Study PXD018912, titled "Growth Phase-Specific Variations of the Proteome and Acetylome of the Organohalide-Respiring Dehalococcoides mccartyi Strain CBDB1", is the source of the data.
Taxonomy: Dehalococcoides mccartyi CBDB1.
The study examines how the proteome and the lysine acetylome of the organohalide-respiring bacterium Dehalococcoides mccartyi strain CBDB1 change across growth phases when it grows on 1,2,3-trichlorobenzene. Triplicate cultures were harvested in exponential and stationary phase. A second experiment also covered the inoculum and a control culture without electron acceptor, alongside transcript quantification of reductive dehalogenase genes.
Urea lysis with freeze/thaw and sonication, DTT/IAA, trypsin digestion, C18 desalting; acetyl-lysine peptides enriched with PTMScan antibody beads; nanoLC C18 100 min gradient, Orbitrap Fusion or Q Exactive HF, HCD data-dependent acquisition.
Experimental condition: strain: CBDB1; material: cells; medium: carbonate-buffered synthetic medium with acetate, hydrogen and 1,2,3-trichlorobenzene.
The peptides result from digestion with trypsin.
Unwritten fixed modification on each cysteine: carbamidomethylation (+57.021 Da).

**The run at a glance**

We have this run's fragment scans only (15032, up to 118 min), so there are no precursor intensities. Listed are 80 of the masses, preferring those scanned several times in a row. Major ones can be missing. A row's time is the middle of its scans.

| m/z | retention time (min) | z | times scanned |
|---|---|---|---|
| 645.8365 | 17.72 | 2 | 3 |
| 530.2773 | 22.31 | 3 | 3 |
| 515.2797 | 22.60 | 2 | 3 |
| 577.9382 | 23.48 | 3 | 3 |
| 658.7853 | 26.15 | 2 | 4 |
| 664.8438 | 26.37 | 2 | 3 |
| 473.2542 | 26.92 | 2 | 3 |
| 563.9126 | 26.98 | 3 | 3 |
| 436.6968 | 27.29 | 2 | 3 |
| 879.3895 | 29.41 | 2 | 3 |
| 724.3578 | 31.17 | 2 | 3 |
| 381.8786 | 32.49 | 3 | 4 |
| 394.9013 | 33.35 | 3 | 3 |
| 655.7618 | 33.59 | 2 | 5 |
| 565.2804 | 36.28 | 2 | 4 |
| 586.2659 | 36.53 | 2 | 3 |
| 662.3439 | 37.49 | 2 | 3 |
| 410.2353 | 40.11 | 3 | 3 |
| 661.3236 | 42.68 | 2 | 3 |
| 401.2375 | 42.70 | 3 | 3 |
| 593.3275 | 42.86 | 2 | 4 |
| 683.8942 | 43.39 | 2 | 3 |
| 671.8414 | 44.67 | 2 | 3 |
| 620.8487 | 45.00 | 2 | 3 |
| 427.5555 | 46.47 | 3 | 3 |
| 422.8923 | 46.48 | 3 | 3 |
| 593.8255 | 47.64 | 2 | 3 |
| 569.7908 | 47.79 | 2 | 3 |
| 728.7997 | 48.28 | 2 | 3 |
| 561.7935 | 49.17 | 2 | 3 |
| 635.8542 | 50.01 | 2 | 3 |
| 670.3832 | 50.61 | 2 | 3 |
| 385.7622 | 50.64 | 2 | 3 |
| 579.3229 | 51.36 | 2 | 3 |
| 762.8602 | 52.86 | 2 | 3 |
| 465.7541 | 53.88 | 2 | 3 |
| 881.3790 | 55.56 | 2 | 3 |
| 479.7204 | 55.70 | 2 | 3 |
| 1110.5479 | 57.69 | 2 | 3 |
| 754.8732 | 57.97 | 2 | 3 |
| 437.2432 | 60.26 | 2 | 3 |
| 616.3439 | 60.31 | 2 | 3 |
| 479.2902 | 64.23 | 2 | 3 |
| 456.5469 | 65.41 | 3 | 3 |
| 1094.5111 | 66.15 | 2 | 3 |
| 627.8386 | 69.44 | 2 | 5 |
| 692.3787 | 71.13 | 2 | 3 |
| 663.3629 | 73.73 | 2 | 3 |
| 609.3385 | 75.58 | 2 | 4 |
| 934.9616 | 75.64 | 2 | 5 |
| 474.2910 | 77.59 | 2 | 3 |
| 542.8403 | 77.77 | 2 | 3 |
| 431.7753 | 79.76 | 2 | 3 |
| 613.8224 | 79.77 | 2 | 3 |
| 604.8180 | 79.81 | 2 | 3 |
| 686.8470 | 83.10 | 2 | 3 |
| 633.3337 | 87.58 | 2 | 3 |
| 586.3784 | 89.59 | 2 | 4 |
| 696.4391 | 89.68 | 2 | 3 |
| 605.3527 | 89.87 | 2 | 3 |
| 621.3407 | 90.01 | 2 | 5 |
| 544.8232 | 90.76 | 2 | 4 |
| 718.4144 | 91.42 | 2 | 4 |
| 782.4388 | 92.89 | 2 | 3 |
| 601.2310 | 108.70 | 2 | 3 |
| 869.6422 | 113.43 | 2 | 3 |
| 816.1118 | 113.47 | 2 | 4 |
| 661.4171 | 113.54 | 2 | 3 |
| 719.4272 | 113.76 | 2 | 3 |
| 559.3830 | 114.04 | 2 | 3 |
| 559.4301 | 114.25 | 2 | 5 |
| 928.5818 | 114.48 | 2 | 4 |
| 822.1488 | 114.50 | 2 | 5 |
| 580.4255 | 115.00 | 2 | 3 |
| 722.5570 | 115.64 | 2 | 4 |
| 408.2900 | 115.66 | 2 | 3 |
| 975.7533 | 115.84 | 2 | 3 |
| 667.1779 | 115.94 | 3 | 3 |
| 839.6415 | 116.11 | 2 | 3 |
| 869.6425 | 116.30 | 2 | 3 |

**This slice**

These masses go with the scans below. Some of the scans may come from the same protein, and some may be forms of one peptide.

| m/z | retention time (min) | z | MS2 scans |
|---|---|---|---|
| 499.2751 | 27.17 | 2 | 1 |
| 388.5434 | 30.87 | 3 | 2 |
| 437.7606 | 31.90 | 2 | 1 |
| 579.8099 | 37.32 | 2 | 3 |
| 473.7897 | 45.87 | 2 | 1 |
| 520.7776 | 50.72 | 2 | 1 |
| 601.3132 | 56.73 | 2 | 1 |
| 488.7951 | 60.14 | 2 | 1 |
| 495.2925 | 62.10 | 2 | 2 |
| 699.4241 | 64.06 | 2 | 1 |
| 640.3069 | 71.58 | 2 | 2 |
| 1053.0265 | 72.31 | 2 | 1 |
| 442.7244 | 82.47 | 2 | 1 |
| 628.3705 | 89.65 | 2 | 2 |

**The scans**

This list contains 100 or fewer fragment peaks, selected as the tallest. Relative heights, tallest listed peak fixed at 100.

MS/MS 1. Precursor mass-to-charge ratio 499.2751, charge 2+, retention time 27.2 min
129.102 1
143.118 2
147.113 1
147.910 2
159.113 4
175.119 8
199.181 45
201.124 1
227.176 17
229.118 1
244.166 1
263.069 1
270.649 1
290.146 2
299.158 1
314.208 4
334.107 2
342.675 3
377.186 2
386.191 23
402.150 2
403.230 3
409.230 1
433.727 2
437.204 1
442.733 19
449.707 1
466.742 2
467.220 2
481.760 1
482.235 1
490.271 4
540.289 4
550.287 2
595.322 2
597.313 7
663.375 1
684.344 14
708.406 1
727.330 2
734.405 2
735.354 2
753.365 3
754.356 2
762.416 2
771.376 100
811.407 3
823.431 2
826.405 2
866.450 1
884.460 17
Fragment matches: y1 175.119; y2 290.146; y3 403.230; y4 540.289; y4++ 270.649; y5 597.313; y5++ 299.158; y6 684.344; y6++ 342.675; y7 771.376; y7++ 386.191; y8 884.460; y8++ 442.733; b2 227.176; b3 314.208; b6 595.322; b7 708.406; b8 823.431; y7-H2O 753.365; y7-NH3 754.356; y7-H2O++ 377.186; y8-H2O 866.450; y8-H2O++ 433.727; a2 199.181; p-H2O++ 490.271; internal-LS 201.124; internal-ID 229.118
Suggested sequence: ILSSGHIDR
ID confidence: 0.99
Could also be: -
From: Large ribosomal subunit protein uL15 (rplO, Q3ZZQ5)

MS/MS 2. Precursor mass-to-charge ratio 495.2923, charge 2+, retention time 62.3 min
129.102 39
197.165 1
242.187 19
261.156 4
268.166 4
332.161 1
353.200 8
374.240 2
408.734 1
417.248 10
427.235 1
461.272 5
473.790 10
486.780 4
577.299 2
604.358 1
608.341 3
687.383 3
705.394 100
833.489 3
Fragment matches: y3 261.156; y4 374.240; y5 461.272; y6 608.341; y7 705.394; y7++ 353.200; y8 833.489; y8++ 417.248; y7-H2O 687.383; y8-NH3++ 408.734; b2-NH3 268.166; a1 129.102; p-NH3++ 486.780; internal-PFS 332.161
Suggested sequence: (+43.01)-LKPFSIGGK
ID confidence: 0.85
Could also be: -
From: Formate dehydrogenase, major subunit (fdnG, A0A916KLL6)

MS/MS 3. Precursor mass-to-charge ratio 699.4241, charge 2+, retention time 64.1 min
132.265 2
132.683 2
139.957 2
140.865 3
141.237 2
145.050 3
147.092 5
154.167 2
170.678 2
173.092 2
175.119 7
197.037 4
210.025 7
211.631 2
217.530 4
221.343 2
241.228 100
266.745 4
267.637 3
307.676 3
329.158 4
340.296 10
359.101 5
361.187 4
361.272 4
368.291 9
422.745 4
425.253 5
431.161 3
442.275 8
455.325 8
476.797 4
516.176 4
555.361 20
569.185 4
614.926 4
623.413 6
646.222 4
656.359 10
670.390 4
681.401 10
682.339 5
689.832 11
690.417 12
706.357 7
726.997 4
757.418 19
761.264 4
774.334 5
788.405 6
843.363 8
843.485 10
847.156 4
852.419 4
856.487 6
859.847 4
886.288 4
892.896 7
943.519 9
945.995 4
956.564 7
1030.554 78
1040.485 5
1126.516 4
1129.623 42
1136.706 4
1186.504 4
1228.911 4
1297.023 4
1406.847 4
Fragment matches: no assignments
Suggested sequence: unassigned

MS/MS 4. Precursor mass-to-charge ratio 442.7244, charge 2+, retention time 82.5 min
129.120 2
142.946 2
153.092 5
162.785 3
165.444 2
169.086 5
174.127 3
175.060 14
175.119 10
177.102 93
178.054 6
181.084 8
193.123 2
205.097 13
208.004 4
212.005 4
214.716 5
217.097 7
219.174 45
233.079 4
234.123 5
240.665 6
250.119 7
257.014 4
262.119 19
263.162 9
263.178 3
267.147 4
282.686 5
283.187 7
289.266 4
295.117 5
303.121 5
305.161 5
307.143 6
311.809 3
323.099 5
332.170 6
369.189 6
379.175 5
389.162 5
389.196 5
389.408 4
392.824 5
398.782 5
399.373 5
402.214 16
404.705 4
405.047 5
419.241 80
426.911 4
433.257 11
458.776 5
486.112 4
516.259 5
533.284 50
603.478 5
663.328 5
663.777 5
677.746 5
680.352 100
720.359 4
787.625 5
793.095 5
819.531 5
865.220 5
Fragment matches: y1 175.119; y3 419.241; y4 533.284; y4++ 267.147; y5 680.352; b2 205.097; y2-NH3 305.161; y3-NH3 402.214; y4-NH3 516.259; y5-NH3 663.328; y5-NH3++ 332.170; a2 177.102; internal-FN-CO 234.123; internal-FN 262.119
Suggested sequence: GFFNPFR
ID confidence: 0.95
Could also be: -
From: Large ribosomal subunit protein uL15 (rplO, Q3ZZQ5)

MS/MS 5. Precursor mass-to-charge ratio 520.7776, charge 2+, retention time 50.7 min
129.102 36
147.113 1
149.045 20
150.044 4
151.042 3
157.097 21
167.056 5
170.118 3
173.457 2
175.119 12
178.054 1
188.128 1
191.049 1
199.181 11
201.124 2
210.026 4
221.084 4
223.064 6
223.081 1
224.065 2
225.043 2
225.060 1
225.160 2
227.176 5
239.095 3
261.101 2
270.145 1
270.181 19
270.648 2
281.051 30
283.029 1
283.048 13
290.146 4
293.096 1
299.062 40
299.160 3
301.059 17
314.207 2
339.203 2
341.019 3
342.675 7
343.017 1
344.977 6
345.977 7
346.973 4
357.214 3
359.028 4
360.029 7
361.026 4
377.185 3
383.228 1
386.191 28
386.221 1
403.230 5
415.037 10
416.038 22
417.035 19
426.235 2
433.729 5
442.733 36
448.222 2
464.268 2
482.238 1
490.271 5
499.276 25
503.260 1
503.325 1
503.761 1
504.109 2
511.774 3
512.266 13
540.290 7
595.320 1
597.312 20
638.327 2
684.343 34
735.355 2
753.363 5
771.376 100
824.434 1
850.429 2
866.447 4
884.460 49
Relative to scan 1, the neutral mass is about 43.00 Da heavier. The peaks in common include scan 1's y5, y5++, y6, y6++, y7, y7++, y8 and y8++. Moved by the same mass: scan 1's b2 to 270.181, b3 to 357.214, b6 to 638.327.
Fragment matches: y1 175.119; y2 290.146; y3 403.230; y4 540.290; y4++ 270.648; y5 597.312; y5++ 299.160; y6 684.343; y6++ 342.675; y7 771.376; y7++ 386.191; y8 884.460; y8++ 442.733; b1 157.097; b2 270.181; b3 357.214; b6 638.327; y7-H2O 753.363; y7-H2O++ 377.185; b3-H2O 339.203; b4-H2O 426.235; a1 129.102; p-H2O++ 511.774; p-NH3++ 512.266; internal-LS 201.124
Suggested sequence: (+43.01)-ILSSGHIDR
ID confidence: 0.75
Could also be: -
From: Large ribosomal subunit protein uL15 (rplO, Q3ZZQ5), if the peptide is right

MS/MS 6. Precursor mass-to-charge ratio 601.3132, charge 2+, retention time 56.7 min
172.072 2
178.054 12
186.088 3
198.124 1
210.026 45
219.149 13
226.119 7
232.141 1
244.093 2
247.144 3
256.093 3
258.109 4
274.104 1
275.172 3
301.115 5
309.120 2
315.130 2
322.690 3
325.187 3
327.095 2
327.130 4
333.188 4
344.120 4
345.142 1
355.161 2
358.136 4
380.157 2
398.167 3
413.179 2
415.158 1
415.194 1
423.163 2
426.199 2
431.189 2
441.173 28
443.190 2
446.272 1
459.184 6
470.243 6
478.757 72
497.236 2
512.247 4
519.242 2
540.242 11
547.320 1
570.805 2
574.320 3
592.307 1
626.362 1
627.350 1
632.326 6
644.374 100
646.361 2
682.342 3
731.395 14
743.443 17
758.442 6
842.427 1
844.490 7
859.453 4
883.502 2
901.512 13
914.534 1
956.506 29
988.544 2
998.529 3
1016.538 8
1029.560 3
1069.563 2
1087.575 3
Fragment matches: y2 232.141; y3 333.188; y4 446.272; y5 547.320; y6 644.374; y6++ 322.690; y7 743.443; y8 844.490; y9 901.512; y10 1016.538; y11 1087.575; b2 186.088; b3 301.115; b4 358.136; b5 459.184; y6-H2O 626.362; y6-NH3 627.350; y9-H2O 883.502; y10-H2O 998.529; y11-H2O 1069.563; b5-H2O 441.173; b6-H2O 540.242; a5 431.189; p-H2O++ 592.307; internal-ADG 244.093; internal-DGT-H2O 256.093; internal-DGT 274.104; internal-ADGT 345.142
Suggested sequence: (+43.01)-AADGTVPTITGR
ID confidence: 0.90
Could also be: -
From: Formate dehydrogenase, major subunit (fdnG, A0A916KLL6)

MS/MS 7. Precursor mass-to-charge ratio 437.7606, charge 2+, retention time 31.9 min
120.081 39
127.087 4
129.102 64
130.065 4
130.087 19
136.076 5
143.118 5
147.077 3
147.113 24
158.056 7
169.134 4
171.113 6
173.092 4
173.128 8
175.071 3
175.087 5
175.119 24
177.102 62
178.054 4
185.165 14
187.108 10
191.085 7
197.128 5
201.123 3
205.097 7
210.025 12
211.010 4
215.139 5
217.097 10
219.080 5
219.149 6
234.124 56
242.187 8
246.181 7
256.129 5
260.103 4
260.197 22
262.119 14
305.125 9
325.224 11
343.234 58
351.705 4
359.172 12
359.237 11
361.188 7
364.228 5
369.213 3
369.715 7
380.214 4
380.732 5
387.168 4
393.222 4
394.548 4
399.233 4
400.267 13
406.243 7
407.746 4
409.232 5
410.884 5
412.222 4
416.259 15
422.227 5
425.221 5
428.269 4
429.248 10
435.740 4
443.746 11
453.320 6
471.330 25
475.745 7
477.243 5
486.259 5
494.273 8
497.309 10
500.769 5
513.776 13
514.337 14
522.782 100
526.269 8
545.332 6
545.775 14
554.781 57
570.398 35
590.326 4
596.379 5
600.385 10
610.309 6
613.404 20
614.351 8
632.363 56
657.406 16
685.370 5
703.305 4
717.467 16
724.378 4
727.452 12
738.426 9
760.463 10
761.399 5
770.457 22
Fragment matches: y1 147.113; y2 246.181; y3 343.234; y4 471.330; y5 570.398; y6 717.467; y6++ 359.237; b1 158.056; b2 305.125; y1-H2O 129.102; y1-NH3 130.087; y3-H2O 325.224; y4-H2O 453.320; b3-NH3 387.168; p-NH3++ 429.248; imm F 120.081
Suggested sequence: (+43.01)-NFVKPVK
ID confidence: 0.85
Could also be: -
From: Large ribosomal subunit protein uL15 (rplO, Q3ZZQ5)

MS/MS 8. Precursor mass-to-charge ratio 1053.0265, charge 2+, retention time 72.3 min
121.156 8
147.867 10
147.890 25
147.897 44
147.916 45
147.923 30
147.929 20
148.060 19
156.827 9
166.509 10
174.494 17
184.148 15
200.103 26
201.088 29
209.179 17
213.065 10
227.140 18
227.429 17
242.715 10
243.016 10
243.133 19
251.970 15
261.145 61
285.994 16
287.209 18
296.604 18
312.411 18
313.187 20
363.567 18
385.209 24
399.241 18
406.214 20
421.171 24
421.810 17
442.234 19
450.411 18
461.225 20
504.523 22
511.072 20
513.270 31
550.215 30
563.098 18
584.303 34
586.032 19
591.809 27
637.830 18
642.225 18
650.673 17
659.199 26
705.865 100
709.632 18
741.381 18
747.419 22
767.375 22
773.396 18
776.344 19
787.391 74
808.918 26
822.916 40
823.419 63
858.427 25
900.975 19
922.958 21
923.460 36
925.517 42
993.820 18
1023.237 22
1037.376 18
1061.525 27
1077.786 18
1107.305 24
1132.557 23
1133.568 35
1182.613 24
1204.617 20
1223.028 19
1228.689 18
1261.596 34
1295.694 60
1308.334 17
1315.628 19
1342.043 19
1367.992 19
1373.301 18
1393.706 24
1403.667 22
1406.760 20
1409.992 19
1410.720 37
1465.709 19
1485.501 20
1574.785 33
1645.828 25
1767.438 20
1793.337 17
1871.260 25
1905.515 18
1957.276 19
Fragment matches: y1 148.060; y2 261.145; y4 461.225; b2 200.103; b3 313.187; b4 442.234; b5 513.270; b6 584.303; b10 925.517; b12 1182.613; b12++ 591.809; b13 1295.694; b14 1410.720; b14++ 705.865; b15++ 787.391; b16++ 822.916; b17++ 858.427; b18++ 922.958; y2-H2O 243.133; y11-H2O 1261.596; y15-H2O 1574.785; b14-NH3 1393.706; internal-IEAA 385.209; internal-DYAA 421.171; b16++ isotope 823.419; b18++ isotope 923.460
Suggested sequence: AQIEAAGGKVQEIDYAAEIE
ID confidence: 0.99
Could also be: -
From: Large ribosomal subunit protein uL15 (rplO, Q3ZZQ5)

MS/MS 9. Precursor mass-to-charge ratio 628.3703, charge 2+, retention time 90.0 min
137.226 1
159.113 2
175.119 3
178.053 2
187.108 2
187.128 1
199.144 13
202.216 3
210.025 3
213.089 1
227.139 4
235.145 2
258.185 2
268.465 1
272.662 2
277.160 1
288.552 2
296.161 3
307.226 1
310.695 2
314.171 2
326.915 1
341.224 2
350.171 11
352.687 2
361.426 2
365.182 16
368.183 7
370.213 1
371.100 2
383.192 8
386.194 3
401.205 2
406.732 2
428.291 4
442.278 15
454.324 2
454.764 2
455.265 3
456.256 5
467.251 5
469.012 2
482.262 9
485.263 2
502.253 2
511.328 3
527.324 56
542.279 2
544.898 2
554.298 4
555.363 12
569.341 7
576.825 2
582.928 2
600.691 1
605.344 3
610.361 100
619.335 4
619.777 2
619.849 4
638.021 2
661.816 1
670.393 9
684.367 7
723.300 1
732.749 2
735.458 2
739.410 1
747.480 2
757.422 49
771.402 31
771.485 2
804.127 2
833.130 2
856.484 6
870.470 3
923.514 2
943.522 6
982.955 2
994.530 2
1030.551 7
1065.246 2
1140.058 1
Fragment matches: no assignments
Suggested sequence: no peptide assigned

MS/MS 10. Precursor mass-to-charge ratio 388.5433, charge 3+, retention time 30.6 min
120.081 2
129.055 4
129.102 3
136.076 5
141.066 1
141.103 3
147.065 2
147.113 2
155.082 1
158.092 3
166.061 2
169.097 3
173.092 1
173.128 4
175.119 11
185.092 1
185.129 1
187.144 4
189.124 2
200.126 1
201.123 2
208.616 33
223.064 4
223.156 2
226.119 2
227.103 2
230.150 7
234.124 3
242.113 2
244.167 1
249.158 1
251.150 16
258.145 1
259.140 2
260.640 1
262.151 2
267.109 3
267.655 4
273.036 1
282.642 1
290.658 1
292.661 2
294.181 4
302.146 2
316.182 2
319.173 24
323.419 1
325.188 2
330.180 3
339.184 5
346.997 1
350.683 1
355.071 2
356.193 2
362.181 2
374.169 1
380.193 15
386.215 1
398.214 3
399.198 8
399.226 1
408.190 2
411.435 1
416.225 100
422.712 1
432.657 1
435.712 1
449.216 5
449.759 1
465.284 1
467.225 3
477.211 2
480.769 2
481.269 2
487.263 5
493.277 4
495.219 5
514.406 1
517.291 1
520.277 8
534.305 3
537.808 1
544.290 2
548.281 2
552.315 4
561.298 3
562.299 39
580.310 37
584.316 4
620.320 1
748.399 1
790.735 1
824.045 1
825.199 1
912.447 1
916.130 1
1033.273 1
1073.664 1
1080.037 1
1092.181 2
Fragment matches: y1 175.119; y2 262.151; y3 319.173; y4 416.225; y4++ 208.616; y5 487.263; y6 584.316; y6++ 292.661; b2 251.150; b3 380.193; b4 493.277; b5 580.310; b5++ 290.658; b6++ 339.184; b7 748.399; y1-NH3 158.092; y3-NH3 302.146; y4-H2O 398.214; y4-NH3 399.198; b3-H2O 362.181; b5-H2O 562.299; b6-H2O++ 330.180; a2 223.156; a4 465.284; a5 552.315; internal-PA-CO 141.103; internal-PG 155.082; internal-PA 169.097; internal-LS-CO 173.128; internal-SP 185.092; internal-LS 201.123; internal-APG 226.119; internal-PGS 242.113; internal-HE 267.109; internal-HELS 467.225
Suggested sequence: LHELSPAPGSR
ID confidence: 0.99
Could also be: -
From: Large ribosomal subunit protein uL15 (rplO, Q3ZZQ5)

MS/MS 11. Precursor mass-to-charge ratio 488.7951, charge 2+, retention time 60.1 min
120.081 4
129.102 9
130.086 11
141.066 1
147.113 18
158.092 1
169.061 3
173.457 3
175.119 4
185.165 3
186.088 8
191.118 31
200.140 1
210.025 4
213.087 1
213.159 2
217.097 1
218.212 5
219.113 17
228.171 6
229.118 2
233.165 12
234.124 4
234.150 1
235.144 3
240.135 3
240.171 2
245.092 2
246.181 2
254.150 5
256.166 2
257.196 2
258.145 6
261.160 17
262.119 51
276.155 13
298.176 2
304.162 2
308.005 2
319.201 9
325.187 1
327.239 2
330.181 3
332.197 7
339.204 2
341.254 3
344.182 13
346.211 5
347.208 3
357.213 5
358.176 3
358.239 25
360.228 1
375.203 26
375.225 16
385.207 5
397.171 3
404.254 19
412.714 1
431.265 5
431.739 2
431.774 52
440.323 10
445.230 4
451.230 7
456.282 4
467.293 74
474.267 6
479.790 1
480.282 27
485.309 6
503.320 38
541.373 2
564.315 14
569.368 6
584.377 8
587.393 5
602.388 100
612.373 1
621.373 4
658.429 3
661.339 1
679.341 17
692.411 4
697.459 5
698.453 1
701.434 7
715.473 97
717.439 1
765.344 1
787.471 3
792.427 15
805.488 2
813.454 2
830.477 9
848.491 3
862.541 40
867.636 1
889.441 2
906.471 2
Fragment matches: y1 147.113; y2 276.155; y3 375.225; y4 503.320; y5 602.388; y6 715.473; y6++ 358.239; y7 862.541; y7++ 431.774; b2 262.119; b3 375.203; b4 474.267; b6 701.434; b7 830.477; y1-H2O 129.102; y1-NH3 130.086; y2-H2O 258.145; y3-H2O 357.213; y4-H2O 485.309; y5-H2O 584.377; y6-H2O 697.459; b7-NH3 813.454; a2 234.124; a3 347.208; p-H2O++ 479.790; p-NH3++ 480.282; internal-LV-CO 185.165; internal-LV 213.159; internal-VK 228.171; internal-VE 229.118; internal-FL-CO 233.165; internal-FL 261.160; internal-VKV 327.239; internal-LVK 341.254; internal-FLV 360.228; internal-LVKV 440.323; internal-VKVE 456.282; imm F 120.081
Suggested sequence: (+43.01)-AFLVKVEK
ID confidence: 0.85
Could also be: -
From: Formate dehydrogenase, major subunit (fdnG, A0A916KLL6)

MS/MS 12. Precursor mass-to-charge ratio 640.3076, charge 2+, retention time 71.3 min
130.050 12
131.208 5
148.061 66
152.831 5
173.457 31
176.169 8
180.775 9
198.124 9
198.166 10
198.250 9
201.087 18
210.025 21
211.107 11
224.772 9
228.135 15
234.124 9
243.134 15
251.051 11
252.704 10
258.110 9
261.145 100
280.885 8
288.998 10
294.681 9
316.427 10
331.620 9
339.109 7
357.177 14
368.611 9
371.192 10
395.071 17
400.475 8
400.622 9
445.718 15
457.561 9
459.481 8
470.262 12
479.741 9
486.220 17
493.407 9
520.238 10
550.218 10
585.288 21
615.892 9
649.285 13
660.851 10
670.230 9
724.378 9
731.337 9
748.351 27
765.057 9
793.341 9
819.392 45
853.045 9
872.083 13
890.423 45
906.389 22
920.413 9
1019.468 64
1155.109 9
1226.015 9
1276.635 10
Compared with scan 8, the neutral mass is about 825.44 Da lighter. Shared peaks include scan 8's y1 and y2. Moved by the same mass: that scan's b12 to 357.177 (b3 here), b13 to 470.262 (b4 here), b14 to 585.288 (b5 here).
Fragment matches: y1 148.061; y2 261.145; b2 228.135; b3 357.177; b4 470.262; b5 585.288; b6 748.351; b7 819.392; b8 890.423; b9 1019.468; y1-H2O 130.050; y2-H2O 243.134; b2-NH3 211.107; internal-AE 201.087; internal-QE 258.110; internal-QEI 371.192; internal-QEID 486.220
Suggested sequence: VQEIDYAAEIE
ID confidence: 0.99
Could also be: -
From: Large ribosomal subunit protein uL15 (rplO, Q3ZZQ5)

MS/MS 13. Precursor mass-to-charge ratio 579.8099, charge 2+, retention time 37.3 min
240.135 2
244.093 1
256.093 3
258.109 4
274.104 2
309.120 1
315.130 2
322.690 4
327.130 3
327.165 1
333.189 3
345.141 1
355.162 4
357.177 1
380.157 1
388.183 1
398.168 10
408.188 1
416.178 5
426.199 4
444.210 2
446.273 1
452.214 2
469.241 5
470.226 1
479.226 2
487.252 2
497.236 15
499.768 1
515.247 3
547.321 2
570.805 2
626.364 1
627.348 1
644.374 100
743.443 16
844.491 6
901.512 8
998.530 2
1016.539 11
Against scan 6, this peptide measures about 43.01 Da lighter. Shared peaks include scan 6's y4, y5, y6, y6++, y7, y8, y9 and y10. Shifted by that mass: that scan's b3 to 258.109, b4 to 315.130, b5 to 416.178.
Fragment matches: y3 333.189; y4 446.273; y5 547.321; y6 644.374; y6++ 322.690; y7 743.443; y8 844.491; y9 901.512; y10 1016.539; b3 258.109; b4 315.130; b5 416.178; b6 515.247; y6-H2O 626.364; y6-NH3 627.348; y10-H2O 998.530; y10-H2O++ 499.768; b5-H2O 398.168; b6-H2O 497.236; a5 388.183; a6 487.252; p-H2O++ 570.805; internal-ADG 244.093; internal-DGT-H2O 256.093; internal-DGT 274.104; internal-ADGT 345.141
Suggested sequence: AADGTVPTITGR
ID confidence: 0.99
Could also be: -
From: Formate dehydrogenase, major subunit (fdnG, A0A916KLL6)

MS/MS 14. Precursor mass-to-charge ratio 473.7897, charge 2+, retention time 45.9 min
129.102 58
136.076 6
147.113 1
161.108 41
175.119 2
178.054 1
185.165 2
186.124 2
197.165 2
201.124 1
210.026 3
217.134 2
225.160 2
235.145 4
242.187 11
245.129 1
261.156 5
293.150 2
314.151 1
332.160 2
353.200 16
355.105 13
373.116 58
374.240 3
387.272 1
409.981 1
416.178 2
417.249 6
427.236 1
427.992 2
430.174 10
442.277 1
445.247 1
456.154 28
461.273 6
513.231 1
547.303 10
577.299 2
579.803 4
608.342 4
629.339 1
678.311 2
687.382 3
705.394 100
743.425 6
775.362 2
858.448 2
Relative to scan 2, this peptide measures about 43.01 Da lighter. Recurring here: that scan's y3, y4, y5, y6, y7, y7++ and y8++.
Fragment matches: y1 147.113; y3 261.156; y4 374.240; y5 461.273; y6 608.342; y7 705.394; y7++ 353.200; y8++ 417.249; b2 242.187; y1-H2O 129.102; y2-H2O 186.124; y7-H2O 687.382; b2-NH3 225.160; b4-NH3++ 235.145; internal-PFS-H2O 314.151; internal-PFS 332.160; internal-PFSI 445.247
Suggested sequence: LKPFSIGGK
ID confidence: 0.99
Could also be: -
From: Formate dehydrogenase, major subunit (fdnG, A0A916KLL6)

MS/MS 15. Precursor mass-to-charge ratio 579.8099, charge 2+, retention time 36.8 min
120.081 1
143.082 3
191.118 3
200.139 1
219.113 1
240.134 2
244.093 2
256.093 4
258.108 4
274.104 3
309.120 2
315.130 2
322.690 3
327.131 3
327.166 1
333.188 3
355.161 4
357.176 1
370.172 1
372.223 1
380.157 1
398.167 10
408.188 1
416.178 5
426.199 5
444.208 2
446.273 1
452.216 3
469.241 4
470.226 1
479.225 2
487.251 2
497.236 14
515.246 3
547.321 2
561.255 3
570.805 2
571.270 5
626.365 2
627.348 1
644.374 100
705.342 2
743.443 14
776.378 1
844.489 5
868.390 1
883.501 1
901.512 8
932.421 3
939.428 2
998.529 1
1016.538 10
The same precursor as scan 13. The peaks in common include scan 13's y4, y5, y6, y6++, y7, y8, y9 and y10.
Fragment matches: y3 333.188; y4 446.273; y5 547.321; y6 644.374; y6++ 322.690; y7 743.443; y7++ 372.223; y8 844.489; y9 901.512; y10 1016.538; b2 143.082; b3 258.108; b4 315.130; b5 416.178; b6 515.246; y6-H2O 626.365; y6-NH3 627.348; y9-H2O 883.501; y10-H2O 998.529; b5-H2O 398.167; b6-H2O 497.236; a6 487.251; p-H2O++ 570.805; internal-ADG 244.093; internal-DGT-H2O 256.093; internal-DGT 274.104
Suggested sequence: AADGTVPTITGR
ID confidence: 0.99
Could also be: -
From: Formate dehydrogenase, major subunit (fdnG, A0A916KLL6)

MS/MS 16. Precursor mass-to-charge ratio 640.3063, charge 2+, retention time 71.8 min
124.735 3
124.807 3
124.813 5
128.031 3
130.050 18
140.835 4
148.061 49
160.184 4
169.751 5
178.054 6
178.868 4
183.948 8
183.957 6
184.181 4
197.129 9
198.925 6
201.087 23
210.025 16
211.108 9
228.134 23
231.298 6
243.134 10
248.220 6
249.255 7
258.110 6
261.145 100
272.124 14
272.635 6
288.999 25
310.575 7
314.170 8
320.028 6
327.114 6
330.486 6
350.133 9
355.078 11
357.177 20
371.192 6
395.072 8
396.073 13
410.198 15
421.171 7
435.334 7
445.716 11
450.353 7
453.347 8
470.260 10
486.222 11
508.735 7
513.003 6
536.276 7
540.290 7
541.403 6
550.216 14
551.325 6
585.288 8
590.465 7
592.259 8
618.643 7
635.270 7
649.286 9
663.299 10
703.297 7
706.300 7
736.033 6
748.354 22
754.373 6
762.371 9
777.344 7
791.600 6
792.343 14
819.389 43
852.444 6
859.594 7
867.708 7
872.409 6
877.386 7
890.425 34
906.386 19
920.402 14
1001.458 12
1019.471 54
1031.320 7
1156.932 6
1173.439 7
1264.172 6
Same precursor as scan 12. The peaks in common include scan 12's b4, b5, b6, b7, b8, b9, y1 and y2.
Fragment matches: y1 148.061; y2 261.145; b2 228.134; b3 357.177; b4 470.260; b5 585.288; b6 748.354; b7 819.389; b8 890.425; b9 1019.471; y1-H2O 130.050; y2-H2O 243.134; y7-H2O 792.343; b2-NH3 211.108; b8-H2O 872.409; b9-H2O 1001.458; internal-AE 201.087; internal-QE 258.110; internal-AAE 272.124; internal-AEI 314.170; internal-DYA 350.133; internal-QEI 371.192; internal-DYAA 421.171; internal-QEID 486.222
Suggested sequence: VQEIDYAAEIE
ID confidence: 0.99
Could also be: -
From: Large ribosomal subunit protein uL15 (rplO, Q3ZZQ5)

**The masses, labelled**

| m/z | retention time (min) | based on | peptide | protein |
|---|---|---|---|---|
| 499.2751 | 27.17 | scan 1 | ILSSGHIDR | rplO |
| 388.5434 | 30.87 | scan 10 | LHELSPAPGSR | rplO |
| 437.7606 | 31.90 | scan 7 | (+43.01)-NFVKPVK | rplO |
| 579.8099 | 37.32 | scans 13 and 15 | AADGTVPTITGR | fdnG |
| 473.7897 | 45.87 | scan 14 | LKPFSIGGK | fdnG |
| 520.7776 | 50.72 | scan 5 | (+43.01)-ILSSGHIDR (uncertain) | rplO, if the peptide is right |
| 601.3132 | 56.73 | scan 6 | (+43.01)-AADGTVPTITGR | fdnG |
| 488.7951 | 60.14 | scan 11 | (+43.01)-AFLVKVEK | fdnG |
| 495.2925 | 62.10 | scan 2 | (+43.01)-LKPFSIGGK | fdnG |
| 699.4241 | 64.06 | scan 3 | not assigned | - |
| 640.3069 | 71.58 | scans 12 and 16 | VQEIDYAAEIE | rplO |
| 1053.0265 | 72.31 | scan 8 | AQIEAAGGKVQEIDYAAEIE | rplO |
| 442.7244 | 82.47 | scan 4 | GFFNPFR | rplO |
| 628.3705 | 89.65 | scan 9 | not assigned | - |

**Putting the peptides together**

- Scans 1, 4, 7, 8, 10, 12 and 16: 6 peptides of Large ribosomal subunit protein uL15 (rplO, Q3ZZQ5). These scans cover residues 3-13, 65-71, 104-119 and 134-153 of its 153 residues. Scan 5 may belong here too.
- Scans 2, 6, 11, 13, 14 and 15: 3 peptides of Formate dehydrogenase, major subunit (fdnG, A0A916KLL6). These scans cover residues 919-927 and 968-987 of its 993 residues.